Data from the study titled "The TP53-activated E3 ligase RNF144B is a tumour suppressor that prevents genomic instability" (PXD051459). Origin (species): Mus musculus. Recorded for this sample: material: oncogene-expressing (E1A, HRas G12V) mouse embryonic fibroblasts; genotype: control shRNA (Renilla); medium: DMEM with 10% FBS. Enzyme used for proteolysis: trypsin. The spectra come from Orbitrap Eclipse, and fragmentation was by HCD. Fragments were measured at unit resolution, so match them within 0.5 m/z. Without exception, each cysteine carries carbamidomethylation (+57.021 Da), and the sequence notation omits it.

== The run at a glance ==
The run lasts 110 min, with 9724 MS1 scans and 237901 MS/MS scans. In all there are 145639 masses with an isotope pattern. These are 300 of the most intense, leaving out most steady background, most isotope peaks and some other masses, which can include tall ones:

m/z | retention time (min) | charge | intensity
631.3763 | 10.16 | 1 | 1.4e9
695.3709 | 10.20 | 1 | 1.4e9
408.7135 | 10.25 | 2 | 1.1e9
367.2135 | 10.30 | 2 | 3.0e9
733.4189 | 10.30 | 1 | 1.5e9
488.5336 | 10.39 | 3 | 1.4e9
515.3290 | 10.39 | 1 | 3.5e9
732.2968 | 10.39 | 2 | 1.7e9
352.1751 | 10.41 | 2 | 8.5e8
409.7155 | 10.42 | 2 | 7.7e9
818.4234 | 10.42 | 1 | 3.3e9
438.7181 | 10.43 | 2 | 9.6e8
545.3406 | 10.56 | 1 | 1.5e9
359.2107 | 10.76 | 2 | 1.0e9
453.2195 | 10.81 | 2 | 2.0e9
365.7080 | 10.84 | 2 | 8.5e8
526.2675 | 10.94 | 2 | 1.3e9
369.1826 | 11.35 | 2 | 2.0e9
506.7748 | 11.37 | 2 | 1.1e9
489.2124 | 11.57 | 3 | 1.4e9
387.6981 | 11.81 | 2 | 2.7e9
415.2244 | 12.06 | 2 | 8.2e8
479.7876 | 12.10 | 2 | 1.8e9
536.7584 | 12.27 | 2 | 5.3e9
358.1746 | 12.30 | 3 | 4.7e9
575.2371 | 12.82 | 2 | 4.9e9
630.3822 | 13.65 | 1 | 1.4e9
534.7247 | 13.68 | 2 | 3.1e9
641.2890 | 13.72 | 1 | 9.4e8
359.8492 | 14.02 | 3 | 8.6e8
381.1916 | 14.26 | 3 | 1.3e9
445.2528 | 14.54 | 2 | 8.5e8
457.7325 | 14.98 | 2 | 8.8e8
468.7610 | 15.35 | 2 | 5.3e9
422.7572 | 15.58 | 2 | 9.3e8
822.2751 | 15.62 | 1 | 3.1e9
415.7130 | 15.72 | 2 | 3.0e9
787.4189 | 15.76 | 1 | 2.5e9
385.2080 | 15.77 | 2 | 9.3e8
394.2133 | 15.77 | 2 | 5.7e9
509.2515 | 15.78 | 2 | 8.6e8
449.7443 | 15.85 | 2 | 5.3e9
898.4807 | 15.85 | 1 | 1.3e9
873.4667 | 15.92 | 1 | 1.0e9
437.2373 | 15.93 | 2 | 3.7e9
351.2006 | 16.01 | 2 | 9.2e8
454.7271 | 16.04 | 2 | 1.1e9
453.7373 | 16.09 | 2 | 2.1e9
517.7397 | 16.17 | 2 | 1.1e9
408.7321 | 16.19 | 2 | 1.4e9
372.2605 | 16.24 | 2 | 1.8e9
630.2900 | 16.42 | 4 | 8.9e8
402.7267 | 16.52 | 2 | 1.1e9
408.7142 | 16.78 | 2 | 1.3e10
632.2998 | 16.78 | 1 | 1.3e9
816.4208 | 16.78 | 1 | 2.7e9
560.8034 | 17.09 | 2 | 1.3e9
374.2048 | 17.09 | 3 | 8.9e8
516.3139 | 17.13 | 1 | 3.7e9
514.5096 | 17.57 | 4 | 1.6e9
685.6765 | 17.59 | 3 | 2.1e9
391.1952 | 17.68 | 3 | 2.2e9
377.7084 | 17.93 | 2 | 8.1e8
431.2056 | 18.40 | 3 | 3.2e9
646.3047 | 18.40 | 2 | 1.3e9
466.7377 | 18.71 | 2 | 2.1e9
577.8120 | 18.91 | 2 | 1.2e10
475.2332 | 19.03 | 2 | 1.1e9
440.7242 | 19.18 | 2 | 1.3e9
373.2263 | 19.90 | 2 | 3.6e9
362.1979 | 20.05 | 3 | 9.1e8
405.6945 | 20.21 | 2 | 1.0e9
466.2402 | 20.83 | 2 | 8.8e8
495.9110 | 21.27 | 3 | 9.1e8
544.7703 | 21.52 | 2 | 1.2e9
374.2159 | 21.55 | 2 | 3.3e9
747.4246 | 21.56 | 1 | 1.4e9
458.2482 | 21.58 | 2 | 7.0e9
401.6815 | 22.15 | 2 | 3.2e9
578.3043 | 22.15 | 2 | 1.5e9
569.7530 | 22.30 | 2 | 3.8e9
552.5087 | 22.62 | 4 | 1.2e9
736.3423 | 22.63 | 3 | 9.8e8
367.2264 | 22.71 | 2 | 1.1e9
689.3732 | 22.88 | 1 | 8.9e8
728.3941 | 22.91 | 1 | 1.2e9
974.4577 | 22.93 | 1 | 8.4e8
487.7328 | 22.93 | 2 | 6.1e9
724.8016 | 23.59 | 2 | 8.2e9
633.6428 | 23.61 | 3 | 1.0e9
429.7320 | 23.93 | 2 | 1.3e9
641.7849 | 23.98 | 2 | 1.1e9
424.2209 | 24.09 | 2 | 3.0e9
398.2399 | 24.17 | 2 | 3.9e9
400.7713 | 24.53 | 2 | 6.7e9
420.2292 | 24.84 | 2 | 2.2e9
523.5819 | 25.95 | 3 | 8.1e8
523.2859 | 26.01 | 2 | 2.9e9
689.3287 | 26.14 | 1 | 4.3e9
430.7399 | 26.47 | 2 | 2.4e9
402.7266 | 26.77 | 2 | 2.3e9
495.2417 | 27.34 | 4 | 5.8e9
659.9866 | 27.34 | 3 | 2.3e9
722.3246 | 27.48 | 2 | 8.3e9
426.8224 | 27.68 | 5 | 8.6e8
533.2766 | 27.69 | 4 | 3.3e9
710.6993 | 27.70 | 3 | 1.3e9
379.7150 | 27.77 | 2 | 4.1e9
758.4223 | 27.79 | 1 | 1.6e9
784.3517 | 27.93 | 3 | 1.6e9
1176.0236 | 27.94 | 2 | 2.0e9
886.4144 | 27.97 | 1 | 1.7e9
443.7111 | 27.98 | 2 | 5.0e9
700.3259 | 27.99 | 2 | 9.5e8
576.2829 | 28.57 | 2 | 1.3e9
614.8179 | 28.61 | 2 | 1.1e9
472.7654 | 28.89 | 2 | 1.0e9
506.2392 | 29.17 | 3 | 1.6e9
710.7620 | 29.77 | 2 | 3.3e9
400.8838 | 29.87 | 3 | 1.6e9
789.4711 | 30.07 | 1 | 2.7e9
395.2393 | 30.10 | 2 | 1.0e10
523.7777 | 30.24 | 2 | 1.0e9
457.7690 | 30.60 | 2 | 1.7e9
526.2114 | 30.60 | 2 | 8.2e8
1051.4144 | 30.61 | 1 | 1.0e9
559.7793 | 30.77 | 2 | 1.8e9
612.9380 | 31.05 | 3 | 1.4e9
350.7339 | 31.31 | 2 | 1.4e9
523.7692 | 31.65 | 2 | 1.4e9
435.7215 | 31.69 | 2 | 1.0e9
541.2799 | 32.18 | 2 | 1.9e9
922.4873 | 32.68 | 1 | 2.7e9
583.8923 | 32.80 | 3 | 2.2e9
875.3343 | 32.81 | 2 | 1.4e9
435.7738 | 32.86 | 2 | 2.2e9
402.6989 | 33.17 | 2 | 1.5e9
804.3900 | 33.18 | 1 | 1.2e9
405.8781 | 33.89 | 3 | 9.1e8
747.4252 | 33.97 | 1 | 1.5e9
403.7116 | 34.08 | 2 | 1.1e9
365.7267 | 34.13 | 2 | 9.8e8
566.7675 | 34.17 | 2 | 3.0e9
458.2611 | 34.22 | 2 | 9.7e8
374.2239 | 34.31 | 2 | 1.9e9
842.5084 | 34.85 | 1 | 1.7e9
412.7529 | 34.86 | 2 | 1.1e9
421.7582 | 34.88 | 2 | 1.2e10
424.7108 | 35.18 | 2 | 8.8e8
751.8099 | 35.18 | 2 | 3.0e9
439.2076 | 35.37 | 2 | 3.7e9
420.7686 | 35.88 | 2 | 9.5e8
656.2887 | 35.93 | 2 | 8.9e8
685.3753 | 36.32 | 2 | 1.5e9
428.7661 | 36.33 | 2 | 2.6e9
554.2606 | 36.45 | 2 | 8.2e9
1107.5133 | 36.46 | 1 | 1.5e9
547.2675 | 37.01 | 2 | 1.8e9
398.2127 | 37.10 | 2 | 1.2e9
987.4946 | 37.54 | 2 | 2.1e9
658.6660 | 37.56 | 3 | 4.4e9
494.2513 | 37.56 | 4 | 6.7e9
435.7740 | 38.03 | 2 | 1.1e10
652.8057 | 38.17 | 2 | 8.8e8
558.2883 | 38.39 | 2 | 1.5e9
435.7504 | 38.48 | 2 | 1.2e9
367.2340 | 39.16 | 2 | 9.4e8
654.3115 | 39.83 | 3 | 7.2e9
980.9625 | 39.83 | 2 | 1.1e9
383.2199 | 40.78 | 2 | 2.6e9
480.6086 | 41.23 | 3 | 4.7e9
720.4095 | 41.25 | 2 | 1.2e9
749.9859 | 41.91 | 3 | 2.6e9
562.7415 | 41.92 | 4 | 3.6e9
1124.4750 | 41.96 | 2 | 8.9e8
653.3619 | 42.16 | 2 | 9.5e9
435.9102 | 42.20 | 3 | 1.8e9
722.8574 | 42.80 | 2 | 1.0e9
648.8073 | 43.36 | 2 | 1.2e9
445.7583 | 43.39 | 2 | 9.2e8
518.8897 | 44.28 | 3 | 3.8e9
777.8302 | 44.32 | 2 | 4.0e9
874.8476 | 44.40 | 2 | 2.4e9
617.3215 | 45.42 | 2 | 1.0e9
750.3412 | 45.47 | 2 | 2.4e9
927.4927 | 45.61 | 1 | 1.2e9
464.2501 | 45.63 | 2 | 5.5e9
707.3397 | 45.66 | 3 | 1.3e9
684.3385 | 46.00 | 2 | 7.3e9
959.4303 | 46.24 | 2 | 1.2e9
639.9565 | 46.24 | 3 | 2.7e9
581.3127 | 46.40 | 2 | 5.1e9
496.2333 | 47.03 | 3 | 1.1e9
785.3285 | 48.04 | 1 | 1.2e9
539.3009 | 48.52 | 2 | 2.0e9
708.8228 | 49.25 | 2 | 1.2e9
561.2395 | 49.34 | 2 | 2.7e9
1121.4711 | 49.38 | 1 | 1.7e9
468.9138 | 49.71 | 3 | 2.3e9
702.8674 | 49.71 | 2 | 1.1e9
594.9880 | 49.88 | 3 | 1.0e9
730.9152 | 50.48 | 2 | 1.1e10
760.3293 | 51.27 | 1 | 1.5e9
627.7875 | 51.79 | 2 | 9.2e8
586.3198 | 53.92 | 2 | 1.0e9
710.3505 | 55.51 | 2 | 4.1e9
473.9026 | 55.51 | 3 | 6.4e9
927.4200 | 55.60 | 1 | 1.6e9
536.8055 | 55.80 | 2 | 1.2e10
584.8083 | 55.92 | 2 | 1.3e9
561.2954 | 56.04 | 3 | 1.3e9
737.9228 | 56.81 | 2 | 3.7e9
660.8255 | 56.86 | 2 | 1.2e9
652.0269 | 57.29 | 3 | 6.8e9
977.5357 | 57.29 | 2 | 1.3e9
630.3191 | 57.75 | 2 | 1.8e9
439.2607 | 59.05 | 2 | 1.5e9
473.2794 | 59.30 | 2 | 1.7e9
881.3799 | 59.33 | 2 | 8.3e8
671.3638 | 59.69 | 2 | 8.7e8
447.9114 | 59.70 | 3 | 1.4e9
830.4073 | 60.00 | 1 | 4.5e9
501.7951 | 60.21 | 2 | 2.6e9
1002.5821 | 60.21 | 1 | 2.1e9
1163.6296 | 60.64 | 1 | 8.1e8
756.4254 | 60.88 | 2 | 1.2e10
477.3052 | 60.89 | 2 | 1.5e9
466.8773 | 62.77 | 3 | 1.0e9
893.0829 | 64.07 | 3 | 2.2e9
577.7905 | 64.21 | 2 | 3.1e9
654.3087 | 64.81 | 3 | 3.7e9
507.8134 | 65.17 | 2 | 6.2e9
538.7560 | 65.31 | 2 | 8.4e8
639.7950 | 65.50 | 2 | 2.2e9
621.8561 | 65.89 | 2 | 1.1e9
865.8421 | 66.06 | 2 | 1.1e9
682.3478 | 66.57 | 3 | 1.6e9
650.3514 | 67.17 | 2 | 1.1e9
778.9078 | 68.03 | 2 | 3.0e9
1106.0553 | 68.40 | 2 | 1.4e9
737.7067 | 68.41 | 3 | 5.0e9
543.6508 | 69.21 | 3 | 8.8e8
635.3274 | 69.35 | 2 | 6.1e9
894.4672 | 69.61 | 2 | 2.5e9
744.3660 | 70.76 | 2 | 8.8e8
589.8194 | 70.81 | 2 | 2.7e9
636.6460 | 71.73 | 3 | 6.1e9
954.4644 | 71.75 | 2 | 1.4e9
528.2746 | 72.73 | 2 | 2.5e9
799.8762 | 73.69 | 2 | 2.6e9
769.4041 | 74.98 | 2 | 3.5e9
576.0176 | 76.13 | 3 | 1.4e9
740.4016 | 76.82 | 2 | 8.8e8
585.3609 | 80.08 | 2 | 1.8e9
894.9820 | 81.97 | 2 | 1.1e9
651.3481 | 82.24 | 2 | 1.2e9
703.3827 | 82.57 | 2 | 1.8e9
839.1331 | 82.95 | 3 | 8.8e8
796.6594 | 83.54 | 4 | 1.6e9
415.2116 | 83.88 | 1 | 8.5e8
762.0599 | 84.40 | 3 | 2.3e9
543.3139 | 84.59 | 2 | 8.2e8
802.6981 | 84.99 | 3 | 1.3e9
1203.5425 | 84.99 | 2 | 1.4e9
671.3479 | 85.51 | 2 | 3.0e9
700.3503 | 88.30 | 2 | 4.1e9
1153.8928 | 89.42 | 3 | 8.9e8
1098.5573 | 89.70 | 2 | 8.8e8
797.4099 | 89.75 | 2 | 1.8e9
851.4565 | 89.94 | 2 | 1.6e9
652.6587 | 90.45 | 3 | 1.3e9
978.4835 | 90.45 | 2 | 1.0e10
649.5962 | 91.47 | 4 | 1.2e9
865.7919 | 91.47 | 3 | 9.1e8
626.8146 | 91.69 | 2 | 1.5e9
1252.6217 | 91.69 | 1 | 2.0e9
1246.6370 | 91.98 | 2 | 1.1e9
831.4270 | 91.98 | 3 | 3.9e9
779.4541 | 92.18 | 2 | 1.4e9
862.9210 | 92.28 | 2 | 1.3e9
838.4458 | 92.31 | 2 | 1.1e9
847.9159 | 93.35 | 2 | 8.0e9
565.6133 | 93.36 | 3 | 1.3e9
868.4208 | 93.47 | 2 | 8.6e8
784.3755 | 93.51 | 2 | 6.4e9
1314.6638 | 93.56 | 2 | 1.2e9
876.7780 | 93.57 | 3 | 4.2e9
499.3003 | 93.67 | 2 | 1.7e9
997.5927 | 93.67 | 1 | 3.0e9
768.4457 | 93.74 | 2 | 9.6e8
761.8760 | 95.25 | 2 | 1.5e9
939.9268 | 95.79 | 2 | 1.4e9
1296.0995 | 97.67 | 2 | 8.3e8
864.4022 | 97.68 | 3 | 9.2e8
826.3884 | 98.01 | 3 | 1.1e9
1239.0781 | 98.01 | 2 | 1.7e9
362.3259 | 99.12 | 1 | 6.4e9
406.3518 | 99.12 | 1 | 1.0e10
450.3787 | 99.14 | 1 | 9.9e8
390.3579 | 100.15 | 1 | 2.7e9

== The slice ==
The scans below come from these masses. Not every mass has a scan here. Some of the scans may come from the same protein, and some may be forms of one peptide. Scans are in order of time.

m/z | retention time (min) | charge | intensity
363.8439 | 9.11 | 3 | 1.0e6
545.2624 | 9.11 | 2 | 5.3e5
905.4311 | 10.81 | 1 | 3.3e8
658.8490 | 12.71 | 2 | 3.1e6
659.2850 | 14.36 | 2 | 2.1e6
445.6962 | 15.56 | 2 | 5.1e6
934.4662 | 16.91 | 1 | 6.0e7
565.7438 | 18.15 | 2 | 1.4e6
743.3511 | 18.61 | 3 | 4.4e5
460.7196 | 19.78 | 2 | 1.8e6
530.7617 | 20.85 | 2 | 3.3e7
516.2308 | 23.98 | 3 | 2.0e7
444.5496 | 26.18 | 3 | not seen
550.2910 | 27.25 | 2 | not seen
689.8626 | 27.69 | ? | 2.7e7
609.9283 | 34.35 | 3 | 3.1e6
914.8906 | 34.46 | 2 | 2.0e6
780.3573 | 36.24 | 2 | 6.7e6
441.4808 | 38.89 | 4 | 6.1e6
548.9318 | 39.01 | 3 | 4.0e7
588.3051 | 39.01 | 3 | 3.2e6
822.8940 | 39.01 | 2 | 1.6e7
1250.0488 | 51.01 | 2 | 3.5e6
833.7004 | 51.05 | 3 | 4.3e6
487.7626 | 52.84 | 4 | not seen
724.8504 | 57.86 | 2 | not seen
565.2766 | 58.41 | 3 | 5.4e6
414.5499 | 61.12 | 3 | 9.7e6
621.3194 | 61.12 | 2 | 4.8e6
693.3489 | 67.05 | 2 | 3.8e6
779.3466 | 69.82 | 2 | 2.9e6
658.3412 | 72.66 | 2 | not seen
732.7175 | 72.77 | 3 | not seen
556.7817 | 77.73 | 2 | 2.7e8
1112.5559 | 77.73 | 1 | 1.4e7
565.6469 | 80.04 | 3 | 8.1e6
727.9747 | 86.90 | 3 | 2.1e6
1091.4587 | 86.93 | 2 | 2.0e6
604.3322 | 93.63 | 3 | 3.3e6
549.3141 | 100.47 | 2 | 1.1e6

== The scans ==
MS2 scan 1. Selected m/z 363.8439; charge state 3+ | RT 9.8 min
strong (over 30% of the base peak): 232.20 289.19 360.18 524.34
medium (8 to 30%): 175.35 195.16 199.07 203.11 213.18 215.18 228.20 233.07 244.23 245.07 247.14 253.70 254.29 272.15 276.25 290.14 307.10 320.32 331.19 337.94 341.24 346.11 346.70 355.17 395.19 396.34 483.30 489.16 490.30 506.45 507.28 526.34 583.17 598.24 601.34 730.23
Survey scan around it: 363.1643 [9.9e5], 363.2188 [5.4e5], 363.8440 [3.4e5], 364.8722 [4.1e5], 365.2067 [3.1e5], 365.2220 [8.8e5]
Proposed sequence: KVEEDEAGGR [near certain]
Fragment matches: 289.19 y3, 360.18 y4, 232.20 y2, 601.34 b5, 272.15 y3-NH3, 215.18 y2-NH3, 228.20 b2

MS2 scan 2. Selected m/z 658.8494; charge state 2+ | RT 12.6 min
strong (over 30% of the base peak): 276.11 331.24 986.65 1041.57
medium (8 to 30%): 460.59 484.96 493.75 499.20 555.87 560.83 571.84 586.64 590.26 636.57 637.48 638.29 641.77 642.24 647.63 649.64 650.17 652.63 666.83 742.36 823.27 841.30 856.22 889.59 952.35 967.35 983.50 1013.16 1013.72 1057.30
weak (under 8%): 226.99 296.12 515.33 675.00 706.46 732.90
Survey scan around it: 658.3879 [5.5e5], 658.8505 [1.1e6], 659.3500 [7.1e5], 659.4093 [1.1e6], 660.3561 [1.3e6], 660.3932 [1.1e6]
Proposed sequence: SSRPSQVVAETR [near certain]
Fragment matches: 1041.57 b10, 986.65 y9, 276.11 y2, 331.24 b3, 650.17 precursor-H2O²⁺, 493.75 y9²⁺, 841.30 b8, 742.36 b7, 571.84 y10²⁺ or b11²⁺, 889.59 y8, 515.33 b5

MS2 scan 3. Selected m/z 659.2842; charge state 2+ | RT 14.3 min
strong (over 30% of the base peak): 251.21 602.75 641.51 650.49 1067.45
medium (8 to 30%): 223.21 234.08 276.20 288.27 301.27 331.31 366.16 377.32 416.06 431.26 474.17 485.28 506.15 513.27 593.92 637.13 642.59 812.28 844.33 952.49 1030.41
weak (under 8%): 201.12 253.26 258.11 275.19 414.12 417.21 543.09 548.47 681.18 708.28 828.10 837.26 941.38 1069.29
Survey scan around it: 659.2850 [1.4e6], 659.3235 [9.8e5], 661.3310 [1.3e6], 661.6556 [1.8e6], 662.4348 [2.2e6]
Proposed sequence: LHDDEAMETEK [near certain]
Fragment matches: 1067.45 y9, 602.75 y10²⁺, 251.21 b2, 650.49 precursor-H2O²⁺, 593.92 y10-H2O²⁺, 223.21 a2, 952.49 y8, 377.32 y3, 637.13 y5, 366.16 b3, 276.20 y2, 812.28 b7, 506.15 y4, 837.26 y7, 258.11 y2-H2O, 941.38 b8, 681.18 b6, 708.28 y6

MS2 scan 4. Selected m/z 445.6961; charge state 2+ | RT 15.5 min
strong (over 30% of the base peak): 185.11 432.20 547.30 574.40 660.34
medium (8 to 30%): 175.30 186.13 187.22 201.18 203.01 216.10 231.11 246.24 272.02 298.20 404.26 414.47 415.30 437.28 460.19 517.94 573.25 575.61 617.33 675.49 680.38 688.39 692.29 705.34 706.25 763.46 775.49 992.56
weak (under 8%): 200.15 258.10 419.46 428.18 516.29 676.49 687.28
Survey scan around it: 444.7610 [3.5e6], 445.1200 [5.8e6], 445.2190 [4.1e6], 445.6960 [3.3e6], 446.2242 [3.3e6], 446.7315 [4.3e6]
Proposed sequence: DDLDQER [near certain]
Fragment matches: 547.30 y4, 660.34 y5, 432.20 y3, 203.01 a2, 231.11 b2, 175.30 y1, 775.49 y6

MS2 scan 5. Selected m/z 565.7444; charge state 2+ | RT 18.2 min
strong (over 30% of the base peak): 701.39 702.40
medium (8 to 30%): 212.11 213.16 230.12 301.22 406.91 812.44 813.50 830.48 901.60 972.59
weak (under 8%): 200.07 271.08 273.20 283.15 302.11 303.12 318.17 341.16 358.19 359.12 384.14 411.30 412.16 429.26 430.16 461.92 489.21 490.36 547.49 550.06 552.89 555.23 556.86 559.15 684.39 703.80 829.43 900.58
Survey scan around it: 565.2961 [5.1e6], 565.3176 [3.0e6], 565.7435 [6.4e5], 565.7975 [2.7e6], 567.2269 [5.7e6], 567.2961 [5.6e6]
Proposed sequence: QTAQDPCVPD [very likely]
Fragment matches: 702.40 y6, 212.11 b2-H2O, 901.60 y8, 813.50 y7-NH3, 830.48 y7, 230.12 b2, 301.22 b3, 812.44 y7-H2O, 556.86 precursor-H2O²⁺, 429.26 b4, 273.20 a3, 412.16 b4-NH3, 900.58 b8, 411.30 b4-H2O, 684.39 y6-H2O, 283.15 b3-H2O

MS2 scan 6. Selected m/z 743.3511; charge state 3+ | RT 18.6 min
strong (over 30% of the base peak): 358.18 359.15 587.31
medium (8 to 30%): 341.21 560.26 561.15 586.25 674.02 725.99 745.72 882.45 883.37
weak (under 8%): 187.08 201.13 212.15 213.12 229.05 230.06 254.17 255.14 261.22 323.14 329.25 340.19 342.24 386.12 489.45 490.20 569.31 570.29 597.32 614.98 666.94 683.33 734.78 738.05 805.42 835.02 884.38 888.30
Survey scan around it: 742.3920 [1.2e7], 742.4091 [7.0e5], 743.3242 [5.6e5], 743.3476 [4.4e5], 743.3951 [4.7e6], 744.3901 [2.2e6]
Proposed sequence: RFQQPPQPEGEEDASDGGRK [very likely]
Fragment matches: 560.26 b4, 674.02 y13²⁺, 882.45 b7, 738.05 y14²⁺, 835.02 y16²⁺, 329.25 b5²⁺

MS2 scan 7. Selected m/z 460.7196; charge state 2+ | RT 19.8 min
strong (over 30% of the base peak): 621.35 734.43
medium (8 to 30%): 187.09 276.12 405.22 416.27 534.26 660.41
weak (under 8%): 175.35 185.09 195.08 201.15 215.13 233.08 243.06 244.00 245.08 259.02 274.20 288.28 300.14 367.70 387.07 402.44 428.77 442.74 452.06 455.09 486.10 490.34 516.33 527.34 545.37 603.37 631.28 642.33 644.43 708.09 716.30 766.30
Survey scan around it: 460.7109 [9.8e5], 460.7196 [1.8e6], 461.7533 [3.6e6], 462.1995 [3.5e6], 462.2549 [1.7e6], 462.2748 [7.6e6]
Proposed sequence: DALSEETR [near certain]
Fragment matches: 621.35 y5, 734.43 y6, 187.09 b2, 534.26 y4, 276.12 y2, 405.22 y3, 300.14 b3, 716.30 y6-H2O, 603.37 y5-H2O, 367.70 y6²⁺

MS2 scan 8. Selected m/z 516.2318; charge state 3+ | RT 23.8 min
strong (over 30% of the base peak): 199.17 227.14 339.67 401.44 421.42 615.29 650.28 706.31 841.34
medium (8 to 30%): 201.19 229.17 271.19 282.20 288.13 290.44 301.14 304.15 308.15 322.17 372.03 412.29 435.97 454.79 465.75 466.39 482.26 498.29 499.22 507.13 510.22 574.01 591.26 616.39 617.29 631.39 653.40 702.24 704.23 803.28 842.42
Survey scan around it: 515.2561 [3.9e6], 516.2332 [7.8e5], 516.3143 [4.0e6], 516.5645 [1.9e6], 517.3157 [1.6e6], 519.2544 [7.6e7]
Proposed sequence: DPCHPVPEPCNPK [toss-up]
Fragment matches: 615.29 y5, 421.42 y7²⁺, 841.34 y7, 706.31 b6, 308.15 y5²⁺, 510.22 b4, 842.42 y7 M+1, 304.15 b5²⁺, 803.28 b7, 616.39 y5 M+1

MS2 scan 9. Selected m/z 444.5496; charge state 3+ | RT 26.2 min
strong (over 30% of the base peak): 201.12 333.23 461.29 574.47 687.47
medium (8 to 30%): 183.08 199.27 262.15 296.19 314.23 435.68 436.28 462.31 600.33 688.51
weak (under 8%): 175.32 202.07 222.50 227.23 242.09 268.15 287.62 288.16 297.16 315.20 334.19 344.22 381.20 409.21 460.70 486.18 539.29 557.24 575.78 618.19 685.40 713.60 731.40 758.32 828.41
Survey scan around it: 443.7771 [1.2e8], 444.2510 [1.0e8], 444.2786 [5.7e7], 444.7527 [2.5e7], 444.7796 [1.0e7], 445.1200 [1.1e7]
Proposed sequence: ESVVSAADYFSR at M+1 [toss-up]
Fragment matches: 687.47 y5, 688.51 y5 M+1, 262.15 y2, 199.27 b2-H2O, 175.32 y1, 409.21 y3, 758.32 y6

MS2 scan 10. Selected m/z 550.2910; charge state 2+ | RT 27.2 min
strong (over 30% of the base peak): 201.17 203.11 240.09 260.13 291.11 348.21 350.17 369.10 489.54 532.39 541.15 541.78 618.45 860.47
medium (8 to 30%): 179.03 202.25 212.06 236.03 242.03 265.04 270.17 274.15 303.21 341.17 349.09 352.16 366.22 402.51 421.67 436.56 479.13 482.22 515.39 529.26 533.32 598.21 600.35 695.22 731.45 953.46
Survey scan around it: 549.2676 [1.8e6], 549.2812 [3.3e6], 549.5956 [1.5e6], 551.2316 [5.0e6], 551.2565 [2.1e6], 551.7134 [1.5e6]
Proposed sequence: [-17.0265]-QQELESVRK [near certain]
Fragment matches: 618.45 y5, 369.10 b3, 240.09 b2, 541.15 precursor-H2O²⁺, 860.47 y7, 731.45 y6, 366.22 y6²⁺, 482.22 b4, 303.21 y2, 600.35 y5-H2O, 953.46 b8, 212.06 a2, 341.17 a3, 352.16 b3-NH3

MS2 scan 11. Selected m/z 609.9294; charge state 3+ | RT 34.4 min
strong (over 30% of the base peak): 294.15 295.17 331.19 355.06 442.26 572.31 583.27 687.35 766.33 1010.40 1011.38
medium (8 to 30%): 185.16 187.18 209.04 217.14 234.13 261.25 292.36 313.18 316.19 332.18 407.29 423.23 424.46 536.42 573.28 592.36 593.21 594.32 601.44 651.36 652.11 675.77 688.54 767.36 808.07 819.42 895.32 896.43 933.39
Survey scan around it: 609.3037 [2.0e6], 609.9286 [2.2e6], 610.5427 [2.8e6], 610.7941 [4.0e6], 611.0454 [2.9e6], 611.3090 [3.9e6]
Proposed sequence: RSYEDDEDMDLQPSK [near certain]
Fragment matches: 331.19 y3, 1010.40 b8, 572.31 y5, 687.35 y6, 766.33 b6, 442.26 y4-NH3, 688.54 y6 M+1, 767.36 b6 M+1, 895.32 b7, 651.36 b5, 217.14 y2-NH3, 933.39 y8, 407.29 b3, 573.28 y5 M+1, 234.13 y2, 313.18 y3-H2O

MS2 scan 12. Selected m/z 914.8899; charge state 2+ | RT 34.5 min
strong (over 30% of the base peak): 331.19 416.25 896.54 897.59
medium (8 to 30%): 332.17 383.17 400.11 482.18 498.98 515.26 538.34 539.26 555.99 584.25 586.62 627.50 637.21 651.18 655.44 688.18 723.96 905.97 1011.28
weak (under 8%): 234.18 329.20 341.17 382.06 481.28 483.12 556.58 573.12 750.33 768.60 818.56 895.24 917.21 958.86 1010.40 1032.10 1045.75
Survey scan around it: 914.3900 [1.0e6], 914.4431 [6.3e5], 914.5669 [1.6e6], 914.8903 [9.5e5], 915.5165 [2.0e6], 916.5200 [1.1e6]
Proposed sequence: RSYEDDEDMDLQPSK at M+1 [toss-up]
Fragment matches: 331.19 y3, 651.18 b5, 234.18 y2, 895.24 b7, 818.56 y7, 1010.40 b8

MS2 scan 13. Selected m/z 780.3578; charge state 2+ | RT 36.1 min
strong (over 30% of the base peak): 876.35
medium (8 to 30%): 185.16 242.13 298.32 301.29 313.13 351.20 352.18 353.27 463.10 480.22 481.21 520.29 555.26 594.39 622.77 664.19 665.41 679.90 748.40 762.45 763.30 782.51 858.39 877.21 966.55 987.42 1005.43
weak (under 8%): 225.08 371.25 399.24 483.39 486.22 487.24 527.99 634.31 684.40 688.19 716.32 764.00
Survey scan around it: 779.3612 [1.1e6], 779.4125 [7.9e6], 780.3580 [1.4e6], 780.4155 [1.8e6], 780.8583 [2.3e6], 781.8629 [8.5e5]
Proposed sequence: LALQEEPDGSEEDK [very likely]
Fragment matches: 876.35 y8, 185.16 b2, 1005.43 y9, 664.19 y6, 987.42 y9-H2O, 622.77 y11-H2O²⁺, 520.29 y4, 555.26 b5, 298.32 b3, 877.21 y8 M+1, 858.39 y8-H2O, 688.19 y12²⁺, 684.40 b6

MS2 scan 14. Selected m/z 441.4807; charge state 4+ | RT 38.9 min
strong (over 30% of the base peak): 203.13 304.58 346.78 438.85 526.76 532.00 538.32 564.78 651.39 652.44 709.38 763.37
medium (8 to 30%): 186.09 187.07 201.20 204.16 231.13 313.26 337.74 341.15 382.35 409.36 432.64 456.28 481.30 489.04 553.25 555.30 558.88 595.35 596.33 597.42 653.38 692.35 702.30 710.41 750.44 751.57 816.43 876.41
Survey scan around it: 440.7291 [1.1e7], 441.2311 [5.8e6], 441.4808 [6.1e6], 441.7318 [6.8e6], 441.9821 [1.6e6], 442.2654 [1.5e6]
Proposed sequence: AN[+0.9840]IRNMSVIAHVDHGK [toss-up] / ANIRN[+0.9840]MSVIAHVDHGK [long shot] / ANIR[+0.9840]NMSVIAHVDHGK [long shot]
The doubt is over which residue is modified.
Fragment matches under the best match: 438.85 y8²⁺, 346.78 y6²⁺, 763.37 y7, 564.78 y15³⁺, 532.00 y10²⁺, 692.35 y6, 382.35 y7²⁺, 341.15 y3, 553.25 b5-NH3, 186.09 y2-H2O, 555.30 y5, 456.28 y4 or b4, 876.41 y8

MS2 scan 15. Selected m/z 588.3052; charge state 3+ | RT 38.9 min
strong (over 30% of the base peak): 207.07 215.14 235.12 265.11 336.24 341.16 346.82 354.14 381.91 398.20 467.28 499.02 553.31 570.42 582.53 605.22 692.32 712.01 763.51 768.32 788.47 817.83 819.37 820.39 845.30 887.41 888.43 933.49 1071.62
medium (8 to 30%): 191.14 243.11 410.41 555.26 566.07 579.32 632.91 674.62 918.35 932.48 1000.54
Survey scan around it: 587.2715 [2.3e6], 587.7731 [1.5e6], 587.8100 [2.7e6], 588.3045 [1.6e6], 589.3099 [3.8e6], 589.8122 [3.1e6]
Proposed sequence: ANIRN[+0.9840]MSVIAHVDHGK [toss-up] / AN[+0.9840]IRNMSVIAHVDHGK [long shot]
The doubt is over which residue is modified.
Fragment matches under the best match: 582.53 precursor-H2O³⁺, 570.42 b5, 887.41 b8, 712.01 b13²⁺, 692.32 y6, 763.51 y7, 788.47 b7, 341.16 y3, 605.22 b11²⁺, 346.82 y6²⁺, 888.43 b8 M+1, 1071.62 b10, 555.26 y5, 1000.54 b9

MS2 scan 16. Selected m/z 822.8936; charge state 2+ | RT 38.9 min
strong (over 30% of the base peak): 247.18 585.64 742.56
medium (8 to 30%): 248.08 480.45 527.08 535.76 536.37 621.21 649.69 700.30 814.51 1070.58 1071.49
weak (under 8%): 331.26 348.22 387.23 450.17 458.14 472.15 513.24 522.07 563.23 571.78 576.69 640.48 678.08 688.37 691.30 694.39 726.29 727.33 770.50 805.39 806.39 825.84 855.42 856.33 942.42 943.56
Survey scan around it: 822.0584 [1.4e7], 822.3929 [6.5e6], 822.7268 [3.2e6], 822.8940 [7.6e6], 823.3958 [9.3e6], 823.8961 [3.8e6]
Proposed sequence: RGHVFEESQVAGTPM [near certain]
Fragment matches: 247.18 y2, 585.64 b10²⁺, 535.76 b9²⁺, 649.69 b12²⁺, 1070.58 b9, 348.22 y3, 387.23 y4-H2O, 726.29 b6, 855.42 b7, 450.17 b4, 942.42 b8, 727.33 b6 M+1

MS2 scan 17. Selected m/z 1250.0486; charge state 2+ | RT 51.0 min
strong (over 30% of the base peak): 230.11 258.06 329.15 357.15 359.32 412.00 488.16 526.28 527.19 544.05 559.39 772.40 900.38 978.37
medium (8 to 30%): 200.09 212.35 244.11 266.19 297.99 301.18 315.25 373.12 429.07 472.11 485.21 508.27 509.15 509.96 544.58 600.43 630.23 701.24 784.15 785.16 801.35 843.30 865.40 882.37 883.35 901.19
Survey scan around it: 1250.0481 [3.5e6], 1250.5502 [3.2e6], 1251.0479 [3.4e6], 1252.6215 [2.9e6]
Relative to scan 5, the neutral mass is about 1368.61 Da heavier. Shared peaks include scan 5's b2, b3, b4 and b8.
Proposed sequence: QTAQDPCVPDSVPGCDAAAAEPSR [near certain]
Fragment matches: 900.38 b8, 359.32 y3, 772.40 y8, 526.28 b5-H2O, 230.11 b2, 978.37 y19²⁺, 544.05 b5, 559.39 y5, 488.16 y4, 301.18 b3, 244.11 y2-H2O, 882.37 b8-H2O, 429.07 b4, 901.19 b8 M+1, 630.23 y6, 801.35 b7, 784.15 b7-NH3, 701.24 y7

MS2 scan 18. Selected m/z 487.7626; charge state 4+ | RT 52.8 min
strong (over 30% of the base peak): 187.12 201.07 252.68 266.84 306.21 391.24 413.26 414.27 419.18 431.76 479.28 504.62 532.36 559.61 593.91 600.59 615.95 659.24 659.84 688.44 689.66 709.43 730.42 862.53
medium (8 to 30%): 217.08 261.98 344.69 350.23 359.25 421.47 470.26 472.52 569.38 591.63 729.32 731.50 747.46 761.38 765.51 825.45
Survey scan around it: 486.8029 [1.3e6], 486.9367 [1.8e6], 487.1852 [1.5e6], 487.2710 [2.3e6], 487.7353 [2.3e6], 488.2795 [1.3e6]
Proposed sequence: PAHLIVSLYEHPSISER [near certain]
Fragment matches: 688.44 y6, 419.18 b4, 559.61 y9²⁺, 532.36 b5, 615.95 y10²⁺, 252.68 y4²⁺, 659.24 y11²⁺, 413.26 y7²⁺, 306.21 b3, 266.84 b5²⁺, 391.24 y3, 825.45 y7, 765.51 y13²⁺, 344.69 y6²⁺

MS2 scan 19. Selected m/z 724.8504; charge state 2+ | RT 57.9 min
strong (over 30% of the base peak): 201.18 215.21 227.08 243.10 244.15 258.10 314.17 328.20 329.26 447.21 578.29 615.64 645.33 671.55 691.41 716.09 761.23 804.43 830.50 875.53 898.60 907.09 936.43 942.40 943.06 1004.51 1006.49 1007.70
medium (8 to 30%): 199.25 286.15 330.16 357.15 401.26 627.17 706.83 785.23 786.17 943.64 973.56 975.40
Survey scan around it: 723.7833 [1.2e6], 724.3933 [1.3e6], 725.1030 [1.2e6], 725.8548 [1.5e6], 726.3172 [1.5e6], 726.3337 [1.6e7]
Proposed sequence: LEDSEAILMGDGAK [near certain]
Fragment matches: 875.53 y9, 215.21 a2, 691.41 y7, 243.10 b2, 804.43 y8, 447.21 y5, 578.29 y6, 716.09 precursor-H2O²⁺, 1004.51 y10, 645.33 b6, 627.17 b6-H2O

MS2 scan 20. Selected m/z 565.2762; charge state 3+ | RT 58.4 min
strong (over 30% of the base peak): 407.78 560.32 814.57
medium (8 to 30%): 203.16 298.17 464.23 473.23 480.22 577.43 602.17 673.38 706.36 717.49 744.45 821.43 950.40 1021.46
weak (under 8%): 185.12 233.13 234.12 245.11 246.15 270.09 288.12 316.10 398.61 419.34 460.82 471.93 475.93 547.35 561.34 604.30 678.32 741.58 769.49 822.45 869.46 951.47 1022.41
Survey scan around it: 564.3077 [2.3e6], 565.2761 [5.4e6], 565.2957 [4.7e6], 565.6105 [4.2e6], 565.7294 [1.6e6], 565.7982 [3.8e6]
Proposed sequence: DRFSAEDEALSNIAR [near certain]
Fragment matches: 560.32 y5, 950.40 b8, 673.38 y6, 1021.46 b9, 821.43 b7, 744.45 y7, 473.23 y4, 706.36 b6, 577.43 b5, 475.93 b8²⁺, 1022.41 b9 M+1, 561.34 y5 M+1, 822.45 b7 M+1, 951.47 b8 M+1, 246.15 y2, 419.34 b3, 678.32 a6

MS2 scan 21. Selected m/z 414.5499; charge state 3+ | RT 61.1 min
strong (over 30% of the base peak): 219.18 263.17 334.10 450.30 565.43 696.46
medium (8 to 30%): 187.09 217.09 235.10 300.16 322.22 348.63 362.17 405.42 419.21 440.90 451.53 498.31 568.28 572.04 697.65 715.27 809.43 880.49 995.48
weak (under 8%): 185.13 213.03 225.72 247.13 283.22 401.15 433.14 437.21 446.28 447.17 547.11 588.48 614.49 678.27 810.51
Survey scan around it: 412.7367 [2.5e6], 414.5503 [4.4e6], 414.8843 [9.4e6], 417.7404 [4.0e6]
Proposed sequence: VFDAIMN[+0.9840]FRK [very likely]
Fragment matches: 696.46 y5, 450.30 y3, 565.43 y4, 334.10 a3, 219.18 a2, 809.43 y6, 572.04 y9²⁺, 880.49 y7, 498.31 y8²⁺, 440.90 y7²⁺, 405.42 y6²⁺, 697.65 y5 M+1, 348.63 y5²⁺, 217.09 b4²⁺, 362.17 b3, 995.48 y8, 225.72 y3²⁺, 247.13 b2, 433.14 b4, 810.51 y6 M+1, 283.22 y4²⁺

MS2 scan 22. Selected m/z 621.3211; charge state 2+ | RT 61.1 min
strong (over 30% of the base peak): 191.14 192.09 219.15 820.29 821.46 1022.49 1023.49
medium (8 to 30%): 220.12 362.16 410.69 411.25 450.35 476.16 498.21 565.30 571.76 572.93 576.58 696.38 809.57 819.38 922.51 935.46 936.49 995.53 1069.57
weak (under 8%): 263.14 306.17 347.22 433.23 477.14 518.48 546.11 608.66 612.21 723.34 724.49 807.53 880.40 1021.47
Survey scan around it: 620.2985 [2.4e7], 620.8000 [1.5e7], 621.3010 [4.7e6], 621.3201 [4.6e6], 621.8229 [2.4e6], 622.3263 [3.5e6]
The same neutral mass as scan 21, at another charge and at about the same time. Shared peaks include scan 21's y3, y4, y5, y6, y7, y8, y8²⁺ and y9²⁺.
Proposed sequence: VFDAIMN[+0.9840]FRK [very likely]
Fragment matches: 219.15 a2, 995.53 y8, 696.38 y5, 450.35 y3, 362.16 b3, 565.30 y4, 809.57 y6, 498.21 y8²⁺, 571.76 y9²⁺, 922.51 b8-NH3, 880.40 y7, 612.21 precursor-H2O²⁺, 433.23 b4

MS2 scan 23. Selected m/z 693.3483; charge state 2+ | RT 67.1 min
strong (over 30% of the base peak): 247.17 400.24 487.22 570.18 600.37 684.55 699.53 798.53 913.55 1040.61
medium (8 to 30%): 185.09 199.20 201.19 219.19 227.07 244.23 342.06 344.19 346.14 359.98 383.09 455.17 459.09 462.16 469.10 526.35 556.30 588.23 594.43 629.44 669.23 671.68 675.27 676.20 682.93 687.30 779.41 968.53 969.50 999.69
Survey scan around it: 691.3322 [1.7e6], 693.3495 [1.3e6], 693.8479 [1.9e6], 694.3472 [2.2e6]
Proposed sequence: EDDLDVVLSPQR [near certain]
Fragment matches: 699.53 y6, 913.55 y8, 600.37 y5, 798.53 y7, 684.55 precursor-H2O²⁺, 487.22 y4, 400.24 y3, 570.18 b5-H2O, 359.98 b3, 588.23 b5, 687.30 b6, 227.07 b2-H2O, 669.23 b6-H2O, 968.53 b9-H2O, 455.17 b4-H2O, 342.06 b3-H2O

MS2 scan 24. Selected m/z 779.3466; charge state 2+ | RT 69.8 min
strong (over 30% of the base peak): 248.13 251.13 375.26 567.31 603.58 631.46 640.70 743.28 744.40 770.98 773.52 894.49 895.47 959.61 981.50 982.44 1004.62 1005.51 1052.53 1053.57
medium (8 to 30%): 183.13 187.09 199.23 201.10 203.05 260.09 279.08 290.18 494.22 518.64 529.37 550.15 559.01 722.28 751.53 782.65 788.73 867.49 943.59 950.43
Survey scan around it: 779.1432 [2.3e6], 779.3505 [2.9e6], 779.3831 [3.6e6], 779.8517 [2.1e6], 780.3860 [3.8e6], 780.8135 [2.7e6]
Proposed sequence: SN[+0.9840]SSEASSGDFLDLK [near certain]
Fragment matches: 981.50 y9, 894.49 y8, 1052.53 y10, 375.26 y3, 203.05 b2, 260.09 y2, 290.18 b3

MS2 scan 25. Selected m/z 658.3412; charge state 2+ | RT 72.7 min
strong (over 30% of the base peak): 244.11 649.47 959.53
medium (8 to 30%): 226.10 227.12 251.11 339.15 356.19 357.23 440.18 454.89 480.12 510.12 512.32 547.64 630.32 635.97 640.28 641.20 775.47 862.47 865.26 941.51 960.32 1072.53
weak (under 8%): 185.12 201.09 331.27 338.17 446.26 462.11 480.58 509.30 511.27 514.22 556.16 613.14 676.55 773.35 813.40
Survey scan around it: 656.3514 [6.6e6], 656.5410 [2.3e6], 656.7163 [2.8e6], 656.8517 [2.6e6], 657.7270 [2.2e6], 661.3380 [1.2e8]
Proposed sequence: QDIPSSLEDALK [near certain]
Fragment matches: 959.53 y9, 244.11 b2, 649.47 precursor-H2O²⁺, 357.23 b3, 862.47 y8, 775.47 y7, 227.12 b2-NH3, 1072.53 y10, 226.10 b2-H2O, 941.51 y9-H2O, 339.15 b3-H2O, 331.27 y3, 446.26 y4

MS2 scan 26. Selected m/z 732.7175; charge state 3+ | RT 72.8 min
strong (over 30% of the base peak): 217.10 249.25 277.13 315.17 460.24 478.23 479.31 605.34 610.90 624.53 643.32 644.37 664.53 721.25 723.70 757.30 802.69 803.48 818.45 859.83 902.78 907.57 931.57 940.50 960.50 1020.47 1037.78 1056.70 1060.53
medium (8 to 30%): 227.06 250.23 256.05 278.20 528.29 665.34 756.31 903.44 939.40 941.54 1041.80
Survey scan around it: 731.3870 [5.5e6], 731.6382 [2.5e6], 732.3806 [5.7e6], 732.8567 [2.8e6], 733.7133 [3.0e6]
Proposed sequence: LSLSENYTLSIANAKISDEK [very likely]
Fragment matches: 803.48 b15²⁺, 644.37 b6, 859.83 b16²⁺, 478.23 y4, 1041.80 y19²⁺, 903.44 b17²⁺

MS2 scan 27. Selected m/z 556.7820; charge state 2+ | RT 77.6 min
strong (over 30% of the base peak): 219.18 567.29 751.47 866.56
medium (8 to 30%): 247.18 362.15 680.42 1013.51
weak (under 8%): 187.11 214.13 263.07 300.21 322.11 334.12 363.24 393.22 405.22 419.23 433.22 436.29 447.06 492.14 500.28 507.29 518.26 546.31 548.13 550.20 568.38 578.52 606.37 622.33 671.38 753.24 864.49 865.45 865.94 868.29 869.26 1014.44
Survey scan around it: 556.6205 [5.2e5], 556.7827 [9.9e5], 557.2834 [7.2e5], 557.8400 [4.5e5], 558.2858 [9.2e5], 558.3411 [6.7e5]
Compared with scan 22, this peptide measures about 129.08 Da lighter. Recurring here: scan 22's b3 and b4. Moved by the same mass: scan 22's y4 to 436.29 (y3 here), y5 to 567.29 (y4 here), y6 to 680.42 (y5 here), y7 to 751.47 (y6 here), y8 to 866.56 (y7 here).
Proposed sequence: VFDAIMNFR [near certain]
Fragment matches: 866.56 y7, 219.18 a2, 751.47 y6, 567.29 y4, 680.42 y5, 1013.51 y8, 362.15 b3, 247.18 b2, 433.22 b4, 436.29 y3, 334.12 a3, 419.23 y3-NH3, 568.38 y4 M+1, 546.31 b5, 405.22 a4, 322.11 y2, 507.29 y8²⁺, 1014.44 y8 M+1, 363.24 b3 M+1

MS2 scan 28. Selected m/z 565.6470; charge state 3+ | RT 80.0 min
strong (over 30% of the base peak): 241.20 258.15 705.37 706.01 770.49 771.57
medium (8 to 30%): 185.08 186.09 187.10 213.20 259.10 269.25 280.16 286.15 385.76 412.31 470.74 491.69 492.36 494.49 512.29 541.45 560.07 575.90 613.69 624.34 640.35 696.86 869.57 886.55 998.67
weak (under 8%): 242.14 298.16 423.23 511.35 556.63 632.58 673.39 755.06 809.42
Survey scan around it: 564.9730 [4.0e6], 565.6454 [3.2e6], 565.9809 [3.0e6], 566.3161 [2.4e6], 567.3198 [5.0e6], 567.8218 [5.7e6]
Proposed sequence: WVPSLNEVPLHYLK [near certain]
Fragment matches: 258.15 a2, 770.49 y6, 705.37 y12²⁺, 771.57 y6 M+1, 470.74 y12³⁺, 286.15 b2, 869.57 y7, 385.76 y6²⁺, 998.67 y8, 613.69 y10²⁺, 673.39 y5, 423.23 y3, 755.06 y13²⁺, 809.42 b7-NH3

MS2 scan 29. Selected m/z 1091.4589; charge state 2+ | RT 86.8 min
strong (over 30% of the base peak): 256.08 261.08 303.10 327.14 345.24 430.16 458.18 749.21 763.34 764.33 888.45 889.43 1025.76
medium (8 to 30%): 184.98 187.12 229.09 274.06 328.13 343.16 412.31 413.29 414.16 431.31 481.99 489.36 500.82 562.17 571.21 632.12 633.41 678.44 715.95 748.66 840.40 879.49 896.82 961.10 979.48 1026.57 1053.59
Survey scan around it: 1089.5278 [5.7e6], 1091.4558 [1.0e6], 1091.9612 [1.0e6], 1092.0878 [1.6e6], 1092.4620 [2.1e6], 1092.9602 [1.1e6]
Proposed sequence: DASALLDPMECTDMAEEQR [near certain]
Fragment matches: 327.14 b4-H2O, 458.18 b5, 345.24 b4, 256.08 b3-H2O, 763.34 y6, 430.16 a5, 749.21 y12²⁺, 303.10 y2, 979.48 y8, 414.16 y3-H2O, 632.12 y5, 187.12 b2, 274.06 b3, 571.21 b6

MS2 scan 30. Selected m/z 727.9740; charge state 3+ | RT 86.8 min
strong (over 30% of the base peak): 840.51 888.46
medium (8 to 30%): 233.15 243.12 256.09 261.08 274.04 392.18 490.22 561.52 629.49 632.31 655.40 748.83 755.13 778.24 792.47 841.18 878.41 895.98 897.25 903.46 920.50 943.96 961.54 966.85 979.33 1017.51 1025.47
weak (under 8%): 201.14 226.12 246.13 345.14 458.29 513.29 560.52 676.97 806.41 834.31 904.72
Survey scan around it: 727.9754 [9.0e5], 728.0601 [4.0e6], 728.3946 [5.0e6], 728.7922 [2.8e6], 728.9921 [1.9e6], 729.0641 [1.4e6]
Same neutral mass as scan 29, at another charge and at about the same time. The peaks in common include that scan's b3, b4, b5, y5, y8 and y12²⁺.
Proposed sequence: DASALLDPMECTDMAEEQR [near certain]
Fragment matches: 748.83 y12²⁺, 632.31 y5, 979.33 y8, 878.41 y7, 490.22 y8²⁺, 256.09 b3-H2O, 561.52 y4 or y9-H2O²⁺, 274.04 b3, 513.29 b10-H2O²⁺, 345.14 b4, 246.13 a3, 806.41 y13²⁺, 458.29 b5

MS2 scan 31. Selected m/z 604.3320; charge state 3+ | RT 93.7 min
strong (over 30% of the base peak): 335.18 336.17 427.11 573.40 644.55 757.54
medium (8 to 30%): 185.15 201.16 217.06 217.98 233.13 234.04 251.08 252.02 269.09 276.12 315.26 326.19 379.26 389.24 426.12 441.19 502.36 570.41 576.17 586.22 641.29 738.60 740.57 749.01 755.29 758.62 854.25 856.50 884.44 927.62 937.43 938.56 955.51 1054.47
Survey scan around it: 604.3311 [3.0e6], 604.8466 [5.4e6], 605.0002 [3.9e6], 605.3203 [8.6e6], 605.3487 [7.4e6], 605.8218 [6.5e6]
Proposed sequence: SLNPVEDEAVIAALLEK [near certain]
Fragment matches: 644.55 y6, 757.54 y7, 573.40 y5, 955.51 b9, 586.22 y11²⁺, 758.62 y7 M+1, 856.50 y8, 201.16 b2, 389.24 y3, 749.01 y14²⁺, 884.44 b8, 502.36 y4, 1054.47 b10, 379.26 y7²⁺, 755.29 b7, 276.12 y2, 927.62 y9, 937.43 b9-H2O, 315.26 b3

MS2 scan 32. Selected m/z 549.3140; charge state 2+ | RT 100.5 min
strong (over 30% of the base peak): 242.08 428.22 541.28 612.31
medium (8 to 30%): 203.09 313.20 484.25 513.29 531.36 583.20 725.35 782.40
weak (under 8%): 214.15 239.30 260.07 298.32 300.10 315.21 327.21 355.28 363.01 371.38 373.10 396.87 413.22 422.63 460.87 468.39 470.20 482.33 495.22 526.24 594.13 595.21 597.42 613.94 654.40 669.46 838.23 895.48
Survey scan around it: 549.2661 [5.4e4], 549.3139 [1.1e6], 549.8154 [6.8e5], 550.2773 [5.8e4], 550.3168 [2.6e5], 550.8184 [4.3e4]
Proposed sequence: EPAGLEQILK [toss-up]
Fragment matches: 541.28 precursor-NH3²⁺, 242.08 y2-H2O, 725.35 b7, 484.25 y4-NH3, 782.40 y7-H2O, 260.07 y2, 373.10 y3, 468.39 b5, 327.21 a4, 597.42 b6, 838.23 b8

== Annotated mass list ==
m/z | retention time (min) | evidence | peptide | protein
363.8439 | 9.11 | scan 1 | KVEEDEAGGR | Ufd1
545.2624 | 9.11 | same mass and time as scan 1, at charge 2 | KVEEDEAGGR | Ufd1
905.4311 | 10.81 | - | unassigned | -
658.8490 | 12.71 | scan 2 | SSRPSQVVAETR | Eef2
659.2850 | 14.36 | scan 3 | LHDDEAMETEK | Tp53bp1
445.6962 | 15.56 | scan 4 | DDLDQER | Nsrp1
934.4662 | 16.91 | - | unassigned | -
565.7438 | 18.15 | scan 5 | QTAQDPCVPD | Nsun2
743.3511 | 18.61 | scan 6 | RFQQPPQPEGEEDASDGGRK | Nsun2
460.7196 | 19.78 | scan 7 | DALSEETR | Golgb1
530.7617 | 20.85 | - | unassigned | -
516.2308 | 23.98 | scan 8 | DPCHPVPEPCNPK (only a guess) | Sprr1a, if the peptide is right
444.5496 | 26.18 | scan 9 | ESVVSAADYFSR at M+1 (only a guess) | Lrrfip2, if the peptide is right
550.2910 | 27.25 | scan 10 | [-17.0265]-QQELESVRK | Swap70
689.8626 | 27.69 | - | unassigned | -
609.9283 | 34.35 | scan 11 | RSYEDDEDMDLQPSK | Mcmbp
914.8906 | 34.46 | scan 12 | RSYEDDEDMDLQPSK at M+1 (uncertain) | Mcmbp, if the peptide is right
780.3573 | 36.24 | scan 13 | LALQEEPDGSEEDK | Kntc1
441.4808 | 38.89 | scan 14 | AN[+0.9840]IRNMSVIAHVDHGK (site uncertain) | Eef2
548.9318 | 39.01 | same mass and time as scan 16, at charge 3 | RGHVFEESQVAGTPM | Eef2
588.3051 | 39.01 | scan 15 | ANIRN[+0.9840]MSVIAHVDHGK (site uncertain) | Eef2
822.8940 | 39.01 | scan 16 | RGHVFEESQVAGTPM | Eef2
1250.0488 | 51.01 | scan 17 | QTAQDPCVPDSVPGCDAAAAEPSR | Nsun2
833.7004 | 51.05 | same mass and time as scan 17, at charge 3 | QTAQDPCVPDSVPGCDAAAAEPSR | Nsun2
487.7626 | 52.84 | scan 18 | PAHLIVSLYEHPSISER | Kntc1
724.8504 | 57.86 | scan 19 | LEDSEAILMGDGAK | Golgb1
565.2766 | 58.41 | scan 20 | DRFSAEDEALSNIAR | Lrrfip2
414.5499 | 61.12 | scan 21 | VFDAIMN[+0.9840]FRK | Eef2
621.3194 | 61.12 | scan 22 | VFDAIMN[+0.9840]FRK | Eef2
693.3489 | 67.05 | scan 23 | EDDLDVVLSPQR | Eif4enif1
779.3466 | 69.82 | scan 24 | SN[+0.9840]SSEASSGDFLDLK | Jpt1
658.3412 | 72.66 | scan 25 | QDIPSSLEDALK | Kntc1
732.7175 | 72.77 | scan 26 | LSLSENYTLSIANAKISDEK | Alcam
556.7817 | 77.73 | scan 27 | VFDAIMNFR | Eef2
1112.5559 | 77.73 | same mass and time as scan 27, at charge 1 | VFDAIMNFR | Eef2
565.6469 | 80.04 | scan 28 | WVPSLNEVPLHYLK | Mcmbp
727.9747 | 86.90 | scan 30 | DASALLDPMECTDMAEEQR | Mcmbp
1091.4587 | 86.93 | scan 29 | DASALLDPMECTDMAEEQR | Mcmbp
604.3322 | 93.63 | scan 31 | SLNPVEDEAVIAALLEK | Nsun2
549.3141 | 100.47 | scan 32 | EPAGLEQILK (uncertain) | -

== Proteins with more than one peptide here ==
- Scans 2, 14, 15, 16, 21, 22 and 27: 5 peptides of Elongation factor 2 (Eef2, P58252). These scans cover residues 17-32, 300-309, 767-781 and 828-839 of its 858 residues.
- Scans 5, 6, 17 and 31: 4 peptides of RNA cytosine C(5)-methyltransferase NSUN2 (Nsun2, Q1HFZ0). These scans cover residues 9-28, 322-338 and 734-757 of its 757 residues.
- Scans 7 and 19: 2 peptides of Golgb1 protein (Golgb1, B2RWW2). These scans cover residues 1738-1745 and 1797-1810 of its 3238 residues.
- Scans 11, 28, 29 and 30: 3 peptides of Mini-chromosome maintenance complex-binding protein (Mcmbp, Q8R3C0). These scans cover residues 48-61, 166-180 and 277-295 of its 642 residues. Scan 12 may belong here too.
- Scans 13, 18 and 25: 3 peptides of Kinetochore-associated protein 1 (Kntc1, Q8C3Y4). These scans cover residues 871-882, 936-949 and 1768-1784 of its 2207 residues.